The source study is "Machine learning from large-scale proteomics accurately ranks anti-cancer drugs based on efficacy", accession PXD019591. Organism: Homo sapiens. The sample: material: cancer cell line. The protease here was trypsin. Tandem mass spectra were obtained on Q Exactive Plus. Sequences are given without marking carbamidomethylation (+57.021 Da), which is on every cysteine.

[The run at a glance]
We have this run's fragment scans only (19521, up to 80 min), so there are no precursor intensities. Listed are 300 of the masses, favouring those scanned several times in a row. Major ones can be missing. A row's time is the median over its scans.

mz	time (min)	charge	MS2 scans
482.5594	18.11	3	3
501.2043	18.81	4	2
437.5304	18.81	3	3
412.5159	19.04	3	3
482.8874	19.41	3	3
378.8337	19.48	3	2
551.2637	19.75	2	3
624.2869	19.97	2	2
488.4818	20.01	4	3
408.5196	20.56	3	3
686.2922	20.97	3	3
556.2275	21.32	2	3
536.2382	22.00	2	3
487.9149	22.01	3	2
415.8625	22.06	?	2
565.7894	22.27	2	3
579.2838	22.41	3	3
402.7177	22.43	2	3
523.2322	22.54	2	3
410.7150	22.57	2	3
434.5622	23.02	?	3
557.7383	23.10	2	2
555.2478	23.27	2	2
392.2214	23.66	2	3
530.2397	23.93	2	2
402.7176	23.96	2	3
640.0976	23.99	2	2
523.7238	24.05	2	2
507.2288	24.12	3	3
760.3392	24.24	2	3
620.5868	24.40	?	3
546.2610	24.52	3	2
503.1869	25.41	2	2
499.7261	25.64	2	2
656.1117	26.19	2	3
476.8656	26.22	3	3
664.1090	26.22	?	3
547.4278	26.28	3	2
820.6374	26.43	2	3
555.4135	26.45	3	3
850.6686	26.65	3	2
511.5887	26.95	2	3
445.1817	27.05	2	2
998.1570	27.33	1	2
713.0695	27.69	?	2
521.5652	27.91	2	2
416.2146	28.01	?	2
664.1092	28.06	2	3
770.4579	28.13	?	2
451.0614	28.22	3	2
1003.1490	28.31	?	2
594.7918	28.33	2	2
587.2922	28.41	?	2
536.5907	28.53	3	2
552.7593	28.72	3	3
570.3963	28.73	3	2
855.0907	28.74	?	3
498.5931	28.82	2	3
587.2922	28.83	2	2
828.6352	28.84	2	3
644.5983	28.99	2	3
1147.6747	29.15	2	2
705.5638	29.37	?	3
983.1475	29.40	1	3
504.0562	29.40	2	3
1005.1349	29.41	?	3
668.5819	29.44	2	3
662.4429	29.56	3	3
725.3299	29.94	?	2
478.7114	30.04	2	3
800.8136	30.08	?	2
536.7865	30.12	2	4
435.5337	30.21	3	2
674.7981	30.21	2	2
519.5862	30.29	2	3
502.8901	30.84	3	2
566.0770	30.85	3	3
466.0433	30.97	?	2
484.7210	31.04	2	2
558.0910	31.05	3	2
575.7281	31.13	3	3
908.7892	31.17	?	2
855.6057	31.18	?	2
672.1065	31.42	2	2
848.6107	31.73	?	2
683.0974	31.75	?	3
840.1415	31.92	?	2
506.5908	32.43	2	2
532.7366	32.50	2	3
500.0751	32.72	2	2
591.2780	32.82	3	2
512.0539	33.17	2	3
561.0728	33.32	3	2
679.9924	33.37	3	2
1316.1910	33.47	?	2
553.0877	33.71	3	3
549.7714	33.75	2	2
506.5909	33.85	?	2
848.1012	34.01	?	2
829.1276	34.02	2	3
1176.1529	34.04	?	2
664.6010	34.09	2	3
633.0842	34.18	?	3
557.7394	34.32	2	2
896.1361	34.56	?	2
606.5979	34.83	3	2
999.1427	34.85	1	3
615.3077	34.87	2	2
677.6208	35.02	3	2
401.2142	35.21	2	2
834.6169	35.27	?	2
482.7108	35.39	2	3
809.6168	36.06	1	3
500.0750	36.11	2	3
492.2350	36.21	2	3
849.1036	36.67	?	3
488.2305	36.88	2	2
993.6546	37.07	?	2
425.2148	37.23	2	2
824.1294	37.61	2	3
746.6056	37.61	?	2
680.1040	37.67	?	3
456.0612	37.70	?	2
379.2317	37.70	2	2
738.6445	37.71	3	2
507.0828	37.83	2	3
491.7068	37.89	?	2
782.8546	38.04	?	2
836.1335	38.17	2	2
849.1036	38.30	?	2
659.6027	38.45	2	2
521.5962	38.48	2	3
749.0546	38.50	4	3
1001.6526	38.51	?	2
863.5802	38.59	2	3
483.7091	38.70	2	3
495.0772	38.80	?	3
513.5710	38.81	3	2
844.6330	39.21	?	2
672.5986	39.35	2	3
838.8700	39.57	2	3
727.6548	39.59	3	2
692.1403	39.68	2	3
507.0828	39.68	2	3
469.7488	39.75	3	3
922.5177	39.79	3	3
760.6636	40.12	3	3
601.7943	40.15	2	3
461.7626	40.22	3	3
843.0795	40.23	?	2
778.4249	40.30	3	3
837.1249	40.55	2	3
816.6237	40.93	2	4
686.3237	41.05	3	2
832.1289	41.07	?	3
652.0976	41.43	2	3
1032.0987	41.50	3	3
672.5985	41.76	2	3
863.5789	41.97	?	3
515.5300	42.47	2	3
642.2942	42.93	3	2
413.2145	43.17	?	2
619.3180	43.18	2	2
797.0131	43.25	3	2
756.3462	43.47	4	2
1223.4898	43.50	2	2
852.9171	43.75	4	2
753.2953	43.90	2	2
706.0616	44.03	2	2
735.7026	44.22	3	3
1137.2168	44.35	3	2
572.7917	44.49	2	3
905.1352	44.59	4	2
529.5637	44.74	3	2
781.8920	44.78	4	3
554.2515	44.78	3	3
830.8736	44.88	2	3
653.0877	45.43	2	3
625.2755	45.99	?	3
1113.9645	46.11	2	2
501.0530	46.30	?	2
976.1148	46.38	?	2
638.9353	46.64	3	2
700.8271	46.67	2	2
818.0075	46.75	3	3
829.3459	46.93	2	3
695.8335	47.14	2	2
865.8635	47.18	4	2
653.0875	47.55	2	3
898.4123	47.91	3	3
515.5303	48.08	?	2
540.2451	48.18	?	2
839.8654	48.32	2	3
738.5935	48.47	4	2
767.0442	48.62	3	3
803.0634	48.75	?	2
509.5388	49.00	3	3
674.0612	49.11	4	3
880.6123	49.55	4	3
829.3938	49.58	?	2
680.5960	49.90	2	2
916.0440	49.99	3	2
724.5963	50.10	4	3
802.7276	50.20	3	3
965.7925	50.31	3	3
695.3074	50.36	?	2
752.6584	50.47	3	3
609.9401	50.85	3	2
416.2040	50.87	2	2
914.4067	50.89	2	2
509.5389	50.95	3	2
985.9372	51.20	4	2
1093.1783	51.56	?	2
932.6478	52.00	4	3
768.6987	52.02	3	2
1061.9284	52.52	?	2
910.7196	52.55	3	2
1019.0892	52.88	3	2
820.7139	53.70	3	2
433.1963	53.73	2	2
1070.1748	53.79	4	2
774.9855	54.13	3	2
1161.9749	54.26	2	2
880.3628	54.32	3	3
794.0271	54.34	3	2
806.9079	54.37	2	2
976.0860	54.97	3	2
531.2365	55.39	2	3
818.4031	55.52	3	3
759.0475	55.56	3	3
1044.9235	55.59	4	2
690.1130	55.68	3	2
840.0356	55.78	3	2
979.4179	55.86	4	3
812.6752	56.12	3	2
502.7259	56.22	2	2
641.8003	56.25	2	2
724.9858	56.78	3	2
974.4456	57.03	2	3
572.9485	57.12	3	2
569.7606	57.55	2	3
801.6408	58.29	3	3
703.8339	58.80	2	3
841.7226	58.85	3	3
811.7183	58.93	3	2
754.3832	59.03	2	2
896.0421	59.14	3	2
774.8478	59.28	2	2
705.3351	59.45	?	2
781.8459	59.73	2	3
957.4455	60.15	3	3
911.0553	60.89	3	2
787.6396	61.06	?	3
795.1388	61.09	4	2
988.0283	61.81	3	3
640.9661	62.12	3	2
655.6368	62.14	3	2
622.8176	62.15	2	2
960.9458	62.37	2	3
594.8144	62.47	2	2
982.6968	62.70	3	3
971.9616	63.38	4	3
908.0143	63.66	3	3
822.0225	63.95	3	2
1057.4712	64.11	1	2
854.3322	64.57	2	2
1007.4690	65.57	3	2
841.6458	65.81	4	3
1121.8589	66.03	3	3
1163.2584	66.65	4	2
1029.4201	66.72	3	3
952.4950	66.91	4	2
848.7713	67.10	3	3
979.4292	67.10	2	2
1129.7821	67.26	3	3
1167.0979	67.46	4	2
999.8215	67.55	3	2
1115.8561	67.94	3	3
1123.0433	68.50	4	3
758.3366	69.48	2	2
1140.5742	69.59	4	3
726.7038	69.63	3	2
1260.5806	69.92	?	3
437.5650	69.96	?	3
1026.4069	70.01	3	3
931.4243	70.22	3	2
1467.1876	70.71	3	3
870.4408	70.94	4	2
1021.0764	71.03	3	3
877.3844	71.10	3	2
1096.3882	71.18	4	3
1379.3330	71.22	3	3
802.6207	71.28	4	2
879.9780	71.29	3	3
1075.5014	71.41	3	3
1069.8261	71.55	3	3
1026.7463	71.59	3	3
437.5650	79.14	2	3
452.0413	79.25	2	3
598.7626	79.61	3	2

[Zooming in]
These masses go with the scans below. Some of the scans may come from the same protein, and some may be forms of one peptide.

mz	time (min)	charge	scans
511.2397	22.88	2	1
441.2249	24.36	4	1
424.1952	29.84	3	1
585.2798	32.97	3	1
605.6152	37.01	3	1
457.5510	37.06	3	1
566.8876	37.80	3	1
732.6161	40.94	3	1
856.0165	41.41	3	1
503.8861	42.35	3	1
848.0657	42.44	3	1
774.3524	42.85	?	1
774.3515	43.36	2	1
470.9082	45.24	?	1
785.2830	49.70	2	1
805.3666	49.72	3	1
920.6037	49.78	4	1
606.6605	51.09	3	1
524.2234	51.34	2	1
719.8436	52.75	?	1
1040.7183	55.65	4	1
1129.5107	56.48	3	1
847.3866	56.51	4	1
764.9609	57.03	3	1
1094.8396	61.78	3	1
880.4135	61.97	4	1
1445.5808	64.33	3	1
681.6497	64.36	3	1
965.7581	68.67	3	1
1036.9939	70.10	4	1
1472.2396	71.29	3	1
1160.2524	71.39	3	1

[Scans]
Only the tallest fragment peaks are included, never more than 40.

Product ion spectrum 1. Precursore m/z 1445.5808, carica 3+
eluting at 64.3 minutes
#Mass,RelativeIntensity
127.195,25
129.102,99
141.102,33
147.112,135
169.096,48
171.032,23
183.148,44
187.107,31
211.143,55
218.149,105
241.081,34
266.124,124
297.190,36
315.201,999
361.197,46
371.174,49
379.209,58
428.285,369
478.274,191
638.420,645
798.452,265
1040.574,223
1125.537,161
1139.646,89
Best hit: HQIVTMSNDVSEEES(+79.97)EEEEEDS(+79.97)DEEEVELCPILPAK [35%]; HQIVTMSNDVS(+79.97)EEESEEEEEDS(+79.97)DEEEVELCPILPAK [20%]; HQIVTMSNDVS(+79.97)EEES(+79.97)EEEEEDSDEEEVELCPILPAK [20%]; another sequence or form [25%]
The site of the modification is ambiguous.
What each peak is under the best match:
y(1)-H2O 129.102
internal PA-CO 141.102
y(1) 147.112
internal PA 169.096
internal PI-CO 183.148
internal VS 187.107
internal PI 211.143
y(2) 218.149
b(2) 266.124
y(3)-H2O 297.190
y(3) 315.201
b(3)-H2O 361.197
internal LCP 371.174
b(3) 379.209
y(4) 428.285
b(4) 478.274
y(6) 638.420
y(7) 798.452
y(9) 1040.574
b(10) 1125.537
y(10) 1139.646

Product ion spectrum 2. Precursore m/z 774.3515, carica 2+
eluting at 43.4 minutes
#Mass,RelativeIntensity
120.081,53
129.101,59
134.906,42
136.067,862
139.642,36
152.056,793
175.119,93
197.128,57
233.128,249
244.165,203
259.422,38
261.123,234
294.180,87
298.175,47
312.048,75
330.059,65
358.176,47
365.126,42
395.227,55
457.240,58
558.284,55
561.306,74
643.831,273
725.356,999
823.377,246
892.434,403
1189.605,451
Best hit: YPPVTPS(+79.97)PPCQPK [98%]
What each peak is:
y(1)-H2O 129.101
internal PV 197.128
a(2) 233.128
y(2) 244.165
b(2) 261.123
internal PPV 294.180
internal PVT 298.175
b(3) 358.176
internal PPVT 395.227
b(4) 457.240
b(5) 558.284
y(12)-H3PO4++ 643.831
precursor-H3PO4++ 725.356
y(8)-H3PO4 892.434
y(11)-H3PO4 1189.605

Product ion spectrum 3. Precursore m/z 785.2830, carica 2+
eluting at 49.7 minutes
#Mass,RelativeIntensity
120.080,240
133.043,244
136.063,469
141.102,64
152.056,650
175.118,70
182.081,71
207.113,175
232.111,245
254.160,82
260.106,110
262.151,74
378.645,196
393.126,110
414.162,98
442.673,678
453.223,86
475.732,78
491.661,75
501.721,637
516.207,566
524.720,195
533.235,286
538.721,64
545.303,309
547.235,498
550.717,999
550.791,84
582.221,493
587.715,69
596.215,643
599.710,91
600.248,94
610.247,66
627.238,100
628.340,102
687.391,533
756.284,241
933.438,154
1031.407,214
Best hit: unassigned

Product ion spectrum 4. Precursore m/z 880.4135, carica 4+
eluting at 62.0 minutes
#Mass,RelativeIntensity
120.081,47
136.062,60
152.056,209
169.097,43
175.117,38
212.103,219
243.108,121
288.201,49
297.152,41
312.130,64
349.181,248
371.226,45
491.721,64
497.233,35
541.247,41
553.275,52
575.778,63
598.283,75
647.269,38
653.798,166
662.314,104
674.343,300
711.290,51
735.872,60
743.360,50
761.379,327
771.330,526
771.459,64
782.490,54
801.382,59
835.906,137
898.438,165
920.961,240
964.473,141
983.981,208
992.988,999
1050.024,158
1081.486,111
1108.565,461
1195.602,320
Best hit: SSHYGGS(+79.97)LPNVNQIGSGLAEFQSPLHSPLDSSR [85%]; S(+79.97)SHYGGSLPNVNQIGSGLAEFQSPLHSPLDSSR [5%]; SS(+79.97)HYGGSLPNVNQIGSGLAEFQSPLHSPLDSSR [5%]
The site of the modification is ambiguous.
What each peak is under the best match:
imm(F) 120.081
y(1) 175.117
internal PN 212.103
internal NQ 243.108
b(3) 312.130
y(3) 349.181
b(10)-H3PO4++ 491.721
b(11)-H3PO4++ 541.247
b(12)-H3PO4++ 598.283
b(12)++ 647.269
b(13)-H3PO4++ 662.314
y(6) 674.343
b(13)++ 711.290
y(13)++ 735.872
y(7)-H2O 743.360
y(7) 761.379
b(8)-H3PO4 771.330
y(15)++ 835.906
y(8) 898.438
y(17)++ 920.961
y(18)++ 964.473
y(19)-H2O++ 983.981
y(19)++ 992.988
b(11)-H3PO4 1081.486
y(10) 1108.565
y(11) 1195.602

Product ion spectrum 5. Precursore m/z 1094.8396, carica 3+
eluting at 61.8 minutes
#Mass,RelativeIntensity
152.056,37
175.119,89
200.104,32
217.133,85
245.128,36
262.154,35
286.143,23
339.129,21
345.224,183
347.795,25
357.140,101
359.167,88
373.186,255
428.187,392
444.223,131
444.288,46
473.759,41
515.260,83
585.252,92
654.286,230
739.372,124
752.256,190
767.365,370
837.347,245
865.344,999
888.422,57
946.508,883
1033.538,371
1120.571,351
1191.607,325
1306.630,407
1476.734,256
Best hit: RSDS(+79.97)PEIPFQAAAGPSDGLDASSPGNSFVGLR [85%]; another sequence or form [15%]
What each peak is:
y(1) 175.119
internal QA 200.104
internal PF-CO 217.133
internal PF 245.128
y(3) 345.224
internal GPSD 357.140
b(3) 359.167
internal PFQ 373.186
b(4)-H3PO4 428.187
internal PFQA 444.223
y(4) 444.288
y(9)++ 473.759
internal PFQAA 515.260
internal PSDGLD 585.252
b(6)-H3PO4 654.286
b(6) 752.256
b(7)-H3PO4 767.365
a(7) 837.347
b(7) 865.344
y(18)++ 888.422
y(9) 946.508
y(10) 1033.538
y(11) 1120.571
y(12) 1191.607
y(13) 1306.630
y(15) 1476.734

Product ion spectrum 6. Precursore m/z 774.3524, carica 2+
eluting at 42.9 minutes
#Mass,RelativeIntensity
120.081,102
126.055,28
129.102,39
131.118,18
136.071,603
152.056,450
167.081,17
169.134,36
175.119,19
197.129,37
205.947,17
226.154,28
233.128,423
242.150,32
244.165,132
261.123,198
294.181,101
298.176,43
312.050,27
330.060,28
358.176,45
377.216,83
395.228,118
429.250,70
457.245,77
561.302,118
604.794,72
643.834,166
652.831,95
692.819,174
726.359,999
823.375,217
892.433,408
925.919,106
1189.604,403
The same precursor as scan 2. Shared peaks include that scan's b(2), b(3), b(4) and y(2).
Best hit: YPPVTPS(+79.97)PPCQPK [85%]; YPPVT(+79.97)PSPPCQPK [10%]
The site of the modification is ambiguous.
What each peak is under the best match:
y(1)-H2O 129.102
internal PV-CO 169.134
internal PV 197.129
y(2)-H2O 226.154
a(2) 233.128
y(2) 244.165
b(2) 261.123
internal PPV 294.181
internal PVT 298.176
b(3) 358.176
internal PPVT 395.228
a(4) 429.250
b(4) 457.245
y(12)-H3PO4++ 643.834
y(12)++ 692.819
y(6) 726.359
y(8)-H3PO4 892.433
y(11)-H3PO4 1189.604

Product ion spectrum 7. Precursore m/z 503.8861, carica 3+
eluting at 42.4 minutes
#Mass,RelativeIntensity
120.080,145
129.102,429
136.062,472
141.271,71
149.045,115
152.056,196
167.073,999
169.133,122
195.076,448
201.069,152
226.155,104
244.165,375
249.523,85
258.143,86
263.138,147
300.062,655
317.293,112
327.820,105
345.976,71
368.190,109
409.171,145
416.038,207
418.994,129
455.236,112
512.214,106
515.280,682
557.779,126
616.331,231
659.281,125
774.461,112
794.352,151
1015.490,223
Best hit: MS(+79.97)PVDFHTPSSPK [99%]
What each peak is:
imm(F) 120.080
y(1)-H2O 129.102
b(2)-H3PO4 201.069
y(2)-H2O 226.155
y(2) 244.165
y(5)++ 258.143
y(7)-H2O++ 368.190
b(5)-H3PO4 512.214
y(5) 515.280
y(10)++ 557.779
y(6) 616.331
b(6)-H3PO4 659.281
y(9) 1015.490

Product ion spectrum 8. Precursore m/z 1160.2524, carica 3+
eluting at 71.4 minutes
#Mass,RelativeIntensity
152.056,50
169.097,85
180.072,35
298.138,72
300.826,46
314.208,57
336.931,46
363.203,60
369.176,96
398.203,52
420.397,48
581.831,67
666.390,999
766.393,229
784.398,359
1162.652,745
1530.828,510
Best hit: HAPTYTIPLS(+79.97)PVLS(+79.97)PTLPAEAPTAQVPPSLPR [50%]; HAPTYTIPLS(+79.97)PVLSPT(+79.97)LPAEAPTAQVPPSLPR [5%]; another sequence or form [45%]
The site of the modification is ambiguous.
What each peak is under the best match:
internal AP 169.097
internal PAE 298.138
internal PAEA 369.176
internal PTAQ 398.203
y(11)++ 581.831
y(6) 666.390
b(7)-H2O 766.393
b(7) 784.398
y(11) 1162.652
y(15) 1530.828

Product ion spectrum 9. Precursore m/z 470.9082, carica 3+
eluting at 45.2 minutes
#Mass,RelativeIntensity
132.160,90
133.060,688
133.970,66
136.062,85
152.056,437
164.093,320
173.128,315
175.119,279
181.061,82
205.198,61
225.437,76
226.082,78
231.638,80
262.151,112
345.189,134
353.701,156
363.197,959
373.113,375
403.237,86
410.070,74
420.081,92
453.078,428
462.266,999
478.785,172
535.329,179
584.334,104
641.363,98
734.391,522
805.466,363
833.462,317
Best hit: ENLRLS(+79.97)GVVTSR [99%]
What each peak is:
y(1) 175.119
b(2)-H2O 226.082
y(4)++ 231.638
y(2) 262.151
y(3)-H2O 345.189
y(3) 363.197
y(4) 462.266
y(9)-H3PO4++ 478.785
y(10)-H3PO4++ 535.329

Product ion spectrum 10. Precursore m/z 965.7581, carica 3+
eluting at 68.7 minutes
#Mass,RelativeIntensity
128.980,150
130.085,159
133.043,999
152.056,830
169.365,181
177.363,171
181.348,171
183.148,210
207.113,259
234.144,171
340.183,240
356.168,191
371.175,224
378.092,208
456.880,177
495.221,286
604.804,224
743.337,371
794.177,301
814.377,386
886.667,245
Best hit: SFCPIELNINGS(+79.97)PGAESDLATFCTSK [30%]; S(+79.97)FCPIELNINGSPGAESDLATFCTSK [15%]; SFCPIELNINGSPGAES(+79.97)DLATFCTSK [15%]; another sequence or form [40%]
The site of the modification is ambiguous.
What each peak is under the best match:
y(1)-NH3 130.085
imm(C(cam)) 133.043
a(2) 207.113
y(2) 234.144
internal CPI 371.175
y(4) 495.221
y(6) 743.337
y(7) 814.377

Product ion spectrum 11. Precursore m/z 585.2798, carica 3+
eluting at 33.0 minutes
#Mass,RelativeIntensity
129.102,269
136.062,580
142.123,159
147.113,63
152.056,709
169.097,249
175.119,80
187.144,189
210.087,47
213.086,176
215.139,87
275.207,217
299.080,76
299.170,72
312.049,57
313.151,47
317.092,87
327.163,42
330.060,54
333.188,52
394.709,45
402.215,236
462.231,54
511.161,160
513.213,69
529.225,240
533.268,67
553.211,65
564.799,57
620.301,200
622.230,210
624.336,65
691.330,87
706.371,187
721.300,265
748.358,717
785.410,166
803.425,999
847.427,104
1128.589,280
Best hit: RAS(+79.97)SASVPAVGASAEGTR [55%]; RASS(+79.97)ASVPAVGASAEGTR [40%]; RASSAS(+79.97)VPAVGASAEGTR [5%]
The site of the modification is ambiguous.
What each peak is under the best match:
y(1) 175.119
internal AVGA 299.170
y(3) 333.188
y(4) 462.231
y(5) 533.268
b(5) 553.211
y(6) 620.301
b(6)-H2O 622.230
b(7)-H2O 721.300
y(8) 748.358
y(9) 847.427

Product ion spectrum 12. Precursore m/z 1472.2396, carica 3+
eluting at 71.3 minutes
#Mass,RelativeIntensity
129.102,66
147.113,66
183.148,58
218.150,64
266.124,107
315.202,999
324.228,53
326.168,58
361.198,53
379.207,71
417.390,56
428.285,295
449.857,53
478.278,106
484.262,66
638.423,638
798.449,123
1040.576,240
Best hit: HQIVTMS(+79.97)NDVSEEES(+79.97)EEEEEDS(+79.97)DEEEVELCPILPAK [10%]; HQIVTMS(+79.97)NDVS(+79.97)EEESEEEEEDS(+79.97)DEEEVELCPILPAK [10%]; HQIVTMS(+79.97)NDVS(+79.97)EEES(+79.97)EEEEEDSDEEEVELCPILPAK [10%]; HQIVTMSNDVS(+79.97)EEES(+79.97)EEEEEDS(+79.97)DEEEVELCPILPAK [10%]; another sequence or form [60%]
The site of the modification is ambiguous.
What each peak is under the best match:
y(1)-H2O 129.102
y(1) 147.113
y(2) 218.150
b(2) 266.124
y(3) 315.202
internal PIL 324.228
b(3)-H2O 361.198
b(3) 379.207
y(4) 428.285
b(4) 478.278
y(6) 638.423
y(7) 798.449
y(9) 1040.576

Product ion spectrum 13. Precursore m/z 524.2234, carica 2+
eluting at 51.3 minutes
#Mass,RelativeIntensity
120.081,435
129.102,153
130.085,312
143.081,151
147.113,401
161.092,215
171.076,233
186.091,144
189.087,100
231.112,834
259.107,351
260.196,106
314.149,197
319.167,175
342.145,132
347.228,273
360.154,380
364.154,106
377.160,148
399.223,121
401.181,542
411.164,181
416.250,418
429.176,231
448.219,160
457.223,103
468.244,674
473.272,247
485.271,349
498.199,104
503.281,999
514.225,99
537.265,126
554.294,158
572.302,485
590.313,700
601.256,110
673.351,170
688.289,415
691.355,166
Best hit: (-17.03)-QFTSSS(+79.97)SIK [90%]; (-17.03)-QFTSSSS(+79.97)IK [5%]
The site of the modification is ambiguous.
What each peak is under the best match:
imm(F) 120.081
y(1)-H2O 129.102
y(1)-NH3 130.085
y(1) 147.113
internal TS-CO 161.092
internal TS-H2O 171.076
internal TS 189.087
a(2) 231.112
b(2) 259.107
y(2) 260.196
b(3)-H2O 342.145
y(3) 347.228
b(3) 360.154
y(4)-H3PO4 416.250
b(4)-H2O 429.176
y(5)-H3PO4 503.281
y(4) 514.225
y(6)-H3PO4 590.313
y(5) 601.256
y(6) 688.289
y(7)-H3PO4 691.355

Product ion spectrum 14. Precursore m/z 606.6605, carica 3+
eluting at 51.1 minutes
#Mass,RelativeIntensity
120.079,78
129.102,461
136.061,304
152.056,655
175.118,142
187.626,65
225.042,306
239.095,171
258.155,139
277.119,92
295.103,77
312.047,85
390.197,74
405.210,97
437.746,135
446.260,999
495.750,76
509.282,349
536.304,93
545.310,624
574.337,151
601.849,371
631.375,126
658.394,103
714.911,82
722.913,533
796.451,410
Best hit: KFELLPTPPLS(+79.97)PSRR [95%]
What each peak is:
imm(F) 120.079
y(1) 175.118
y(4)++ 258.155
internal FE 277.119
b(3) 405.210
y(8)-H3PO4++ 446.260
y(10)-H3PO4++ 545.310
y(11)-H3PO4++ 601.849
b(5) 631.375
y(12)-H3PO4++ 658.394
y(13)-H3PO4++ 722.913
y(14)-H3PO4++ 796.451

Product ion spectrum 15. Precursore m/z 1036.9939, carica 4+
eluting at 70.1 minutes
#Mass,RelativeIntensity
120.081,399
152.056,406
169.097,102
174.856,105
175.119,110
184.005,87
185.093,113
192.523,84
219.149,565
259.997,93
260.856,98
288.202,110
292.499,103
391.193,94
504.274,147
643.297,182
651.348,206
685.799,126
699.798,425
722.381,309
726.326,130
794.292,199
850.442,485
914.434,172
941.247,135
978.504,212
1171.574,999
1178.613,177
Best hit: VFPSEITDTVAASTAQSPGMNLSHSASS(+79.97)LSLQQAFSELR [20%]; VFPSEITDTVAASTAQSPGMNLSHSAS(+79.97)SLSLQQAFSELR [20%]; VFPSEITDTVAASTAQSPGMNLSHS(+79.97)ASSLSLQQAFSELR [15%]; VFPSEITDTVAASTAQSPGMNLS(+79.97)HSASSLSLQQAFSELR [15%]; another sequence or form [30%]
The site of the modification is ambiguous.
What each peak is under the best match:
imm(F) 120.081
y(1) 175.119
internal PS 185.093
a(2) 219.149
y(2) 288.202
y(4) 504.274
y(17)+++ 643.297
y(5) 651.348
y(6) 722.381
y(7) 850.442
y(8) 978.504
y(22)-H3PO4++ 1171.574
y(10) 1178.613

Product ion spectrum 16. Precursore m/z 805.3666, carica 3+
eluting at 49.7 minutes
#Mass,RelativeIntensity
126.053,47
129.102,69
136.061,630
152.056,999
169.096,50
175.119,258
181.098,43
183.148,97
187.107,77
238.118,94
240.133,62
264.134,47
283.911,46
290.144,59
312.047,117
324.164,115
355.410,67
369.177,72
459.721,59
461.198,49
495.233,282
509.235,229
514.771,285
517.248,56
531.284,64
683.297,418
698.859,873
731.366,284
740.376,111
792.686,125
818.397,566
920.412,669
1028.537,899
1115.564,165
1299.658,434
Best hit: APAGQEEPGT(+79.97)PPSSPLSAEQLDR [99%]
What each peak is:
b(2) 169.096
y(1) 175.119
b(3) 240.133
y(2) 290.144
internal PPSS 369.177
y(9)++ 514.771
y(4) 531.284
b(7) 683.297
y(13)++ 698.859
y(6) 731.366
y(14)-H3PO4++ 740.376
y(7) 818.397
b(10)-H3PO4 920.412
y(9) 1028.537
y(10) 1115.564
y(12) 1299.658

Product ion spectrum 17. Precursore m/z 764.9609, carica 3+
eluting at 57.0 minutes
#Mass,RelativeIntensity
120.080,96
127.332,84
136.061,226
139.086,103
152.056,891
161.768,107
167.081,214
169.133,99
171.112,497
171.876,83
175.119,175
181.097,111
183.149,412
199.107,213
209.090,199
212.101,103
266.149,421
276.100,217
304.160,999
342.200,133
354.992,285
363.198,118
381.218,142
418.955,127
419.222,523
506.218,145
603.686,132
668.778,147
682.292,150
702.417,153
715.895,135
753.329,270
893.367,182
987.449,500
Best hit: TPLSFTNPLHS(+79.97)DDS(+79.97)DSDER [25%]; TPLS(+79.97)FTNPLHS(+79.97)DDSDSDER [10%]; TPLS(+79.97)FTNPLHSDDS(+79.97)DSDER [10%]; T(+79.97)PLSFTNPLHSDDS(+79.97)DSDER [10%]; another sequence or form [45%]
The site of the modification is ambiguous.
What each peak is under the best match:
imm(F) 120.080
a(2) 171.112
y(1) 175.119
b(2)-H2O 181.097
b(2) 199.107
y(2) 304.160
y(4) 506.218

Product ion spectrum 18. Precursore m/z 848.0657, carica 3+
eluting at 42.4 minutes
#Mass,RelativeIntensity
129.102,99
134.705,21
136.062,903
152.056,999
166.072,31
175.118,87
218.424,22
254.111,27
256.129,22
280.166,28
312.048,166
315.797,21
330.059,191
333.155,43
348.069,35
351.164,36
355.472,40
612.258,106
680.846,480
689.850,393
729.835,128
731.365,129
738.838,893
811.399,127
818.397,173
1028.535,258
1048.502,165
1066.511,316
Against scan 16, the neutral mass is about 128.10 Da heavier. Shared peaks include scan 16's y(1), y(6), y(7) and y(9). Shifted by that mass: scan 16's b(7) to 811.399 (b(8) here).
Best hit: KAPAGQEEPGTPPSS(+79.97)PLSAEQLDR [75%]; KAPAGQEEPGTPPS(+79.97)SPLSAEQLDR [15%]
The site of the modification is ambiguous.
What each peak is under the best match:
y(1) 175.118
internal PGT 256.129
b(3)-NH3 280.166
internal PAGQEE 612.258
y(13)-H3PO4++ 689.850
y(13)-H2O++ 729.835
y(6) 731.365
y(13)++ 738.838
b(8) 811.399
y(7) 818.397
y(9) 1028.535
b(11)-H2O 1048.502
b(11) 1066.511

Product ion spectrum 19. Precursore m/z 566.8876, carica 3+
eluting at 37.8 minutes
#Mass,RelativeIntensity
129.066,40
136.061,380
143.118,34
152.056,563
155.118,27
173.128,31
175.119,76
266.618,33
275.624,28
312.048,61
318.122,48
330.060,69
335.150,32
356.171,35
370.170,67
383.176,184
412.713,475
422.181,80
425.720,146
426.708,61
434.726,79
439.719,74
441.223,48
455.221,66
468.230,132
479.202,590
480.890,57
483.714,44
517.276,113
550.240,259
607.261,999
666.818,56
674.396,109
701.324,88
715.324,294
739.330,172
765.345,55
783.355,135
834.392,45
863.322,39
Best hit: TS(+79.97)CRLS(+79.97)GGLGAGSCR [60%]; T(+79.97)SCRLS(+79.97)GGLGAGSCR [30%]; T(+79.97)S(+79.97)CRLSGGLGAGSCR [5%]
The site of the modification is ambiguous.
What each peak is under the best match:
y(1) 175.119
y(5)-H2O++ 266.618
y(5)++ 275.624
y(2)-NH3 318.122
y(2) 335.150
y(3) 422.181
y(4) 479.202
y(5) 550.240
y(6) 607.261
y(13)-H3PO4++ 666.818
y(9) 834.392

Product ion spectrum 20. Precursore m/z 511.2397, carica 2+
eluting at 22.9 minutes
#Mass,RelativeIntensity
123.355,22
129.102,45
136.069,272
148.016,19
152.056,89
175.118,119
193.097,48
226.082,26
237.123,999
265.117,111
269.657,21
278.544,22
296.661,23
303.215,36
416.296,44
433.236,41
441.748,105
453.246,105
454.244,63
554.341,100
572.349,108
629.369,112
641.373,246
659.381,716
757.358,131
Best hit: TYSSS(+79.97)LKR [50%]; TYSS(+79.97)SLKR [40%]; TYS(+79.97)SSLKR [5%]
The site of the modification is ambiguous.
What each peak is under the best match:
y(1) 175.118
a(2) 237.123
b(2) 265.117
y(2) 303.215
y(3) 416.296
y(5)-H3PO4 572.349
y(6)-H3PO4 659.381
y(6) 757.358

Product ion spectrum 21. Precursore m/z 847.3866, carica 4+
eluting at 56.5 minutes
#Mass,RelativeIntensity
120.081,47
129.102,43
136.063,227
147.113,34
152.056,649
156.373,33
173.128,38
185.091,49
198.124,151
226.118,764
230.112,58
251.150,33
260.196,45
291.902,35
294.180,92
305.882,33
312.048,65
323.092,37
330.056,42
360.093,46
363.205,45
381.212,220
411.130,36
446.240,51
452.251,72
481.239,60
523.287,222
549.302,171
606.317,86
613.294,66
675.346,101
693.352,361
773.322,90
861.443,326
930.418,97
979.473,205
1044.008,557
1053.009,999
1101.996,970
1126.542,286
Best hit: TQT(+79.97)PPVSPAPQPTEERLPSS(+79.97)PVYEDAASFK [65%]; TQT(+79.97)PPVSPAPQPTEERLPS(+79.97)SPVYEDAASFK [15%]; another sequence or form [20%]
The site of the modification is ambiguous.
What each peak is under the best match:
imm(F) 120.081
y(1)-H2O 129.102
y(1) 147.113
internal SP 185.091
internal PQ-CO 198.124
internal PQ 226.118
b(2) 230.112
y(2) 294.180
y(3)-H2O 363.205
y(3) 381.212
b(3) 411.130
y(4) 452.251
y(5) 523.287
internal PPVSPA 549.302
b(6)-H3PO4 606.317
internal PTEER 613.294
b(7)-H3PO4 693.352
b(7)-H2O 773.322
b(9)-H3PO4 861.443
y(8) 930.418
y(19)-H3PO4++ 1053.009
y(19)++ 1101.996
y(10) 1126.542

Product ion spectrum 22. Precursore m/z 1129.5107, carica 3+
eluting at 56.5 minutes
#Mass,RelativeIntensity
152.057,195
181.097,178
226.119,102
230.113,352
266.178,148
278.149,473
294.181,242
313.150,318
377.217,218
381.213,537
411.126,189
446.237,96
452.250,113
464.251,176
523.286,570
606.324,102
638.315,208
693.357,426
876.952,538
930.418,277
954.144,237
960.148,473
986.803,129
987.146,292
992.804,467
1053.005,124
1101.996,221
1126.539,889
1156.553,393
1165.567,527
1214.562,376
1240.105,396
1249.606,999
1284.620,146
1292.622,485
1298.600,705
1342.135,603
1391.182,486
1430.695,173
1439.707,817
Best hit: TQT(+79.97)PPVSPAPQPTEERLPSS(+79.97)PVYEDAASFK [65%]; TQT(+79.97)PPVSPAPQPTEERLPS(+79.97)SPVYEDAASFK [15%]; TQT(+79.97)PPVSPAPQPT(+79.97)EERLPSSPVYEDAASFK [10%]
The site of the modification is ambiguous.
What each peak is under the best match:
internal PQ 226.119
b(2) 230.113
y(2) 294.181
b(3)-H3PO4 313.150
y(3) 381.213
b(3) 411.126
y(4) 452.250
y(5) 523.286
b(6)-H3PO4 606.324
y(6) 638.315
b(7)-H3PO4 693.357
y(8) 930.418
y(27)+++ 992.804
y(19)-H3PO4++ 1053.005
y(19)++ 1101.996
y(10) 1126.539
y(21)-H3PO4++ 1165.567
y(21)++ 1214.562
y(23)-H3PO4++ 1249.606
y(23)++ 1298.600
y(26)-H3PO4++ 1391.182
y(27)-H3PO4++ 1439.707

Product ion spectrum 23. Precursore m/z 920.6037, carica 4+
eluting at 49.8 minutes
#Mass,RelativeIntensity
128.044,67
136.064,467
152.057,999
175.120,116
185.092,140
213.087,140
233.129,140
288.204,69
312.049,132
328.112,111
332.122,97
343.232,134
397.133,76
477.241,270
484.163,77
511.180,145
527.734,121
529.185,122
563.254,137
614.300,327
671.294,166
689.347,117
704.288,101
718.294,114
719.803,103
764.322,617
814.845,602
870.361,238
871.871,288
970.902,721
Best hit: DPDSNPYS(+79.97)LLDNTES(+79.97)DQTADTDASESHHSTNR [30%]; DPDSNPY(+79.97)SLLDNTES(+79.97)DQTADTDASESHHSTNR [30%]; DPDSNPYSLLDNT(+79.97)ES(+79.97)DQTADTDASESHHSTNR [10%]; DPDS(+79.97)NPYSLLDNTES(+79.97)DQTADTDASESHHSTNR [5%]; another sequence or form [25%]
The site of the modification is ambiguous.
What each peak is under the best match:
y(1) 175.120
a(2) 185.092
b(2) 213.087
b(3) 328.112
b(4)-H2O 397.133
y(4) 477.241
b(5)-H2O 511.180
y(9)++ 527.734
b(5) 529.185
y(10)++ 563.254
y(5) 614.300
y(12)++ 671.294
y(13)-H2O++ 719.803
y(14)++ 764.322
y(15)++ 814.845
y(16)-NH3++ 870.361
y(18)-H3PO4++ 970.902

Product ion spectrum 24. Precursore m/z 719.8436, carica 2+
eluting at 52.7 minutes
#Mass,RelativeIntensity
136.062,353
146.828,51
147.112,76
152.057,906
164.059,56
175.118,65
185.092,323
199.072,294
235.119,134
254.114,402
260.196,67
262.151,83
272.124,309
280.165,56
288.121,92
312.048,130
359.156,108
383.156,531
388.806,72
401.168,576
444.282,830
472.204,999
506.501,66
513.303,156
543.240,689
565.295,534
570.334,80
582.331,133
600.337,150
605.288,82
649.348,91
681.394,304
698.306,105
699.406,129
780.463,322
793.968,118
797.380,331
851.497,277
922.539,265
Best hit: (+42.01)-AASEAAVVSS(+79.97)PSLK [95%]
What each peak is:
y(1) 147.112
b(2) 185.092
b(3)-H2O 254.114
y(2) 260.196
b(3) 272.124
internal ASE 288.121
internal ASEA 359.156
b(4)-H2O 383.156
b(4) 401.168
y(4) 444.282
b(5) 472.204
y(5)-H3PO4 513.303
b(6) 543.240
y(6)-H3PO4 600.337
y(6) 698.306
y(7)-H3PO4 699.406
y(7) 797.380

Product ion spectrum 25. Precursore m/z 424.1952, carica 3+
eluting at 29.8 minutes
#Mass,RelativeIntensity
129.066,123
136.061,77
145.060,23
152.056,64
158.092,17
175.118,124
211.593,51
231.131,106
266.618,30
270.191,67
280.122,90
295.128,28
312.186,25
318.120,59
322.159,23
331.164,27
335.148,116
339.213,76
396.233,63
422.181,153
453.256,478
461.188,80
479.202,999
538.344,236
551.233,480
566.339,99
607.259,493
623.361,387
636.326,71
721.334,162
Best hit: RLS(+79.97)GGLGAGSCR [99%]
What each peak is:
internal GA 129.066
internal GS 145.060
y(1)-NH3 158.092
y(1) 175.118
y(3)++ 211.593
y(5)-H2O++ 266.618
b(2) 270.191
y(6)-H2O++ 295.128
b(7)-H3PO4++ 312.186
y(2)-NH3 318.120
y(2) 335.148
b(3)-H3PO4 339.213
b(4)-H3PO4 396.233
y(3) 422.181
b(5)-H3PO4 453.256
y(4)-H2O 461.188
y(4) 479.202
b(5) 551.233
b(6)-H3PO4 566.339
y(6) 607.259
b(7)-H3PO4 623.361
b(7) 721.334

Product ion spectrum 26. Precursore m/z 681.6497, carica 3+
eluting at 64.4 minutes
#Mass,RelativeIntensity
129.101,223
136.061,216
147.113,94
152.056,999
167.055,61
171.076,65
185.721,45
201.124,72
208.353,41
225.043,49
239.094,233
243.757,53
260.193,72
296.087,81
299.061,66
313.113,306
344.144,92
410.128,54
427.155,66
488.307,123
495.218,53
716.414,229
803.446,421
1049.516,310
Best hit: S(+79.97)NENLDKIDMSLDDIIK [99%]
What each peak is:
y(1)-H2O 129.101
y(1) 147.113
internal SL 201.124
y(2) 260.193
b(3)-H3PO4 313.113
internal LDD 344.144
b(4)-H3PO4 427.155
y(4) 488.307
y(6) 716.414
y(7) 803.446
y(9) 1049.516

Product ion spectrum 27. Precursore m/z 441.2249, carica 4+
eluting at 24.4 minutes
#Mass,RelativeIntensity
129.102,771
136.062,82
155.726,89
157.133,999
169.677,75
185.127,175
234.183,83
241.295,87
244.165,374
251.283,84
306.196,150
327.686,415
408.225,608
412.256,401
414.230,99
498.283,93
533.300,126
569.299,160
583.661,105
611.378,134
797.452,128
Best hit: ALASEKS(+79.97)PTADAKPAPK [65%]; ALAS(+79.97)EKSPTADAKPAPK [20%]; another sequence or form [15%]
The site of the modification is ambiguous.
What each peak is under the best match:
y(1)-H2O 129.102
a(2) 157.133
b(2) 185.127
y(2) 244.165
y(6)++ 306.196
y(4) 412.256
y(10)++ 498.283
y(6) 611.378
y(8) 797.452

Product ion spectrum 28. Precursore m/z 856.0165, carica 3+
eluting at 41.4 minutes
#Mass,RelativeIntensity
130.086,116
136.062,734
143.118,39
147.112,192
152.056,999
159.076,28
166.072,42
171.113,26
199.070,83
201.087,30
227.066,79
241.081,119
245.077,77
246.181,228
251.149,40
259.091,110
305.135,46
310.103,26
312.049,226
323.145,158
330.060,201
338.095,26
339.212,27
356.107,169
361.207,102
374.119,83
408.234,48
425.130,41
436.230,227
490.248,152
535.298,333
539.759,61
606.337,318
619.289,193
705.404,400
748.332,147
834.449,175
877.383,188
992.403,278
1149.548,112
Best hit: GQHLVAVEEDAES(+79.97)EDEEEEDVK [99%]
What each peak is:
y(1)-NH3 130.086
internal VA-CO 143.118
y(1) 147.112
internal VA 171.113
internal AE 201.087
internal ED-H2O 227.066
internal EE-H2O 241.081
internal ED 245.077
y(2) 246.181
internal HL 251.149
internal EE 259.091
b(3)-H2O 305.135
b(3) 323.145
internal EED-H2O 356.107
y(3) 361.207
internal EED 374.119
a(4) 408.234
b(4) 436.230
y(4) 490.248
b(5) 535.298
b(10)++ 539.759
b(6) 606.337
y(5) 619.289
b(7) 705.404
y(6) 748.332
b(8) 834.449
y(7) 877.383
y(8) 992.403
b(11) 1149.548

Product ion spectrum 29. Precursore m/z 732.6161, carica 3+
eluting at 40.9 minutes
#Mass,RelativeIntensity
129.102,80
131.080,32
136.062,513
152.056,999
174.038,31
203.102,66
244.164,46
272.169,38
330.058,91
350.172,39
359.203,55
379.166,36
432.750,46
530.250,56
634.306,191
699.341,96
Best hit: TEM(+15.99)DKS(+79.97)PFNS(+79.97)PSPQDSPR [15%]; TEM(+15.99)DKS(+79.97)PFNSPS(+79.97)PQDSPR [15%]; TEM(+15.99)DKSPFNS(+79.97)PS(+79.97)PQDSPR [15%]; another sequence or form [55%]
The site of the modification is ambiguous.
What each peak is under the best match:
a(2) 203.102
y(2) 272.169
y(6)++ 350.172
y(3) 359.203
y(6) 699.341

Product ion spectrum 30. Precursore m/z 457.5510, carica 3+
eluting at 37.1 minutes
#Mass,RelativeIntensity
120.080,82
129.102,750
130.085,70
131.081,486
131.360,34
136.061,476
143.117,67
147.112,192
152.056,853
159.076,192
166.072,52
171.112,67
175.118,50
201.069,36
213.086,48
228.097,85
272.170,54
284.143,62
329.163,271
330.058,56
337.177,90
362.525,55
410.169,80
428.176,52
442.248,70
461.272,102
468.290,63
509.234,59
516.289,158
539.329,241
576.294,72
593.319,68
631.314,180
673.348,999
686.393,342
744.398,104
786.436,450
Best hit: SAS(+79.97)MKLPDNTVK [95%]
What each peak is:
y(1)-H2O 129.102
y(1)-NH3 130.085
a(2) 131.081
y(1) 147.112
b(2) 159.076
b(3)-H3PO4 228.097
y(6)++ 337.177
internal PDNT 428.176
y(4) 461.272
y(5) 576.294
y(11)-H3PO4++ 593.319
y(6) 673.348
y(7) 786.436

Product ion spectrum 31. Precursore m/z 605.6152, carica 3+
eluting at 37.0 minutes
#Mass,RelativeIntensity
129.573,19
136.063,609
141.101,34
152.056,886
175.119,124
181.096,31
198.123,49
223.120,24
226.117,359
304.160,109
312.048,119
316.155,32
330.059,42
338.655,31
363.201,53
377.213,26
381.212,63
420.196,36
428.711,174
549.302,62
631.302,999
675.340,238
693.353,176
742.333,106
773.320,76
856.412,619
Best hit: TQT(+79.97)PPVSPAPQPTEER [40%]; T(+79.97)QTPPVSPAPQPTEER [35%]; TQTPPVS(+79.97)PAPQPTEER [15%]
The site of the modification is ambiguous.
What each peak is under the best match:
y(1) 175.119
internal PQ-CO 198.123
internal PQ 226.117
y(2) 304.160
y(5)++ 316.155
internal PPVS 381.212
y(7)-NH3++ 420.196
y(7)++ 428.711
internal PPVSPA 549.302
y(5) 631.302
b(7)-H3PO4 693.353
y(6)-NH3 742.333
b(7)-H2O 773.320
y(7) 856.412

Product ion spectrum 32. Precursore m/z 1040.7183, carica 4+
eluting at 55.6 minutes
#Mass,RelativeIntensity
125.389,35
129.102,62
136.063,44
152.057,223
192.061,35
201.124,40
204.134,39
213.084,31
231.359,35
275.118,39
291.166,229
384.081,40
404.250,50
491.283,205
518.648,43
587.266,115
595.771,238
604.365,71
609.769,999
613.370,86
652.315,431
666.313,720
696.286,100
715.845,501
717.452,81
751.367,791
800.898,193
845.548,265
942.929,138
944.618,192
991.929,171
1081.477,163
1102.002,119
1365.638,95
Best hit: CGSGPVHISGQHLVAVEEDAES(+79.97)EDEEEEDVKLLSISGK via the M+1 peak [20%]; CGSGPVHIS(+79.97)GQHLVAVEEDAESEDEEEEDVKLLSISGK via the M+1 peak [15%]; CGS(+79.97)GPVHISGQHLVAVEEDAESEDEEEEDVKLLSISGK via the M+1 peak [15%]; CGS(+79.97)GPVHISGQ(+0.98)HLVAVEEDAESEDEEEEDVKLLSISGK [5%]; another sequence or form [45%]
What each peak is under the best match:
y(1)-H2O 129.102
y(2) 204.134
y(3) 291.166
y(4) 404.250
y(5) 491.283
y(6) 604.365
y(7) 717.452
y(8) 845.548
y(9) 944.618

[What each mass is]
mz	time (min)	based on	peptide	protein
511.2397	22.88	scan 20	TYSSS(+79.97)LKR (site uncertain)	LAD1
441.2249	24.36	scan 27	ALASEKS(+79.97)PTADAKPAPK (site uncertain)	LAD1
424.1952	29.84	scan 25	RLS(+79.97)GGLGAGSCR	KRT17 (or a close relative), a contaminant
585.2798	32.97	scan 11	RAS(+79.97)SASVPAVGASAEGTR (site uncertain)	PANK2
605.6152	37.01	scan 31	TQT(+79.97)PPVSPAPQPTEER (site uncertain)	CTTN
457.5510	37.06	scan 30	SAS(+79.97)MKLPDNTVK	LAD1
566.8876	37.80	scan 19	TS(+79.97)CRLS(+79.97)GGLGAGSCR (site uncertain)	KRT17 (or a close relative), a contaminant
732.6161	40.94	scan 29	TEM(+15.99)DKS(+79.97)PFNS(+79.97)PSPQDSPR (only a guess)	NFIC, if the peptide is right
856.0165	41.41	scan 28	GQHLVAVEEDAES(+79.97)EDEEEEDVK	NPM1
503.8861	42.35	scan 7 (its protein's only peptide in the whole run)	MS(+79.97)PVDFHTPSSPK	NRG1 (rests on one peptide)
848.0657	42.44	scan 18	KAPAGQEEPGTPPSS(+79.97)PLSAEQLDR (site uncertain)	UNG
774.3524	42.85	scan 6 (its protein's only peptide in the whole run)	YPPVTPS(+79.97)PPCQPK (site uncertain)	SPRR2B (or a close relative) (rests on one peptide)
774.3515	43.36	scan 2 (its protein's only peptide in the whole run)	YPPVTPS(+79.97)PPCQPK	SPRR2B (or a close relative) (rests on one peptide)
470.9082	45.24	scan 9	ENLRLS(+79.97)GVVTSR	LAD1
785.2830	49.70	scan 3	unassigned	-
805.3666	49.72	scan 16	APAGQEEPGT(+79.97)PPSSPLSAEQLDR	UNG
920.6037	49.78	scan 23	DPDSNPYS(+79.97)LLDNTES(+79.97)DQTADTDASESHHSTNR (only a guess)	FXR1, if the peptide is right
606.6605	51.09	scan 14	KFELLPTPPLS(+79.97)PSRR	MYC
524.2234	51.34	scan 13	(-17.03)-QFTSSS(+79.97)SIK (site uncertain)	KRT17 (or a close relative), a contaminant
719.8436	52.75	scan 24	(+42.01)-AASEAAVVSS(+79.97)PSLK	TRUB1
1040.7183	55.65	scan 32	CGSGPVHISGQHLVAVEEDAES(+79.97)EDEEEEDVKLLSISGK via the M+1 peak (only a guess)	NPM1, if the peptide is right
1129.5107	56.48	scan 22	TQT(+79.97)PPVSPAPQPTEERLPSS(+79.97)PVYEDAASFK (site uncertain)	CTTN
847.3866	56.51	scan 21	TQT(+79.97)PPVSPAPQPTEERLPSS(+79.97)PVYEDAASFK (uncertain)	CTTN, if the peptide is right
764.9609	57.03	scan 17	TPLSFTNPLHS(+79.97)DDS(+79.97)DSDER (only a guess)	PTPN12, if the peptide is right
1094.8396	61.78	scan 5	RSDS(+79.97)PEIPFQAAAGPSDGLDASSPGNSFVGLR	TP53BP1
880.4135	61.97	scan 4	SSHYGGS(+79.97)LPNVNQIGSGLAEFQSPLHSPLDSSR (site uncertain)	CRTC2
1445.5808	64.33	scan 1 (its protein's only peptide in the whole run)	HQIVTMSNDVSEEES(+79.97)EEEEEDS(+79.97)DEEEVELCPILPAK (only a guess)	NPM3, if the peptide is right (rests on one peptide)
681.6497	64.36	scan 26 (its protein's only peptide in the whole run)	S(+79.97)NENLDKIDMSLDDIIK	FYTTD1 (rests on one peptide)
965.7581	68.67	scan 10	SFCPIELNINGS(+79.97)PGAESDLATFCTSK (only a guess)	SETD2, if the peptide is right
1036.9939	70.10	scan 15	VFPSEITDTVAASTAQSPGMNLSHSASS(+79.97)LSLQQAFSELR (only a guess)	WNK1, if the peptide is right
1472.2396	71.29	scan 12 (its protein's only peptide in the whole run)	HQIVTMS(+79.97)NDVSEEES(+79.97)EEEEEDS(+79.97)DEEEVELCPILPAK (only a guess)	NPM3, if the peptide is right (rests on one peptide)
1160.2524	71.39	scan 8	HAPTYTIPLS(+79.97)PVLS(+79.97)PTLPAEAPTAQVPPSLPR (uncertain)	DCP1A, if the peptide is right

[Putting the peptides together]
- Scans 9, 20, 27 and 30: 4 peptides of Ladinin-1 (LAD1, O00515). These scans cover residues 266-282, 361-368, 392-403 and 463-474 of its 517 residues.
- Scans 13, 19 and 25: 3 peptides of Keratin, type I cytoskeletal 17 (KRT17, Q04695), a common contaminant. These scans cover residues 7-15 and 27-41 of its 432 residues.
- Scans 16 and 18: 2 peptides of Uracil-DNA glycosylase (UNG, P13051). These scans cover residues 50-73 of its 313 residues.
- Scans 22 and 31: 2 peptides of Src substrate cortactin (CTTN, Q14247). These scans cover residues 399-428 of its 550 residues. Scan 21 may belong here too.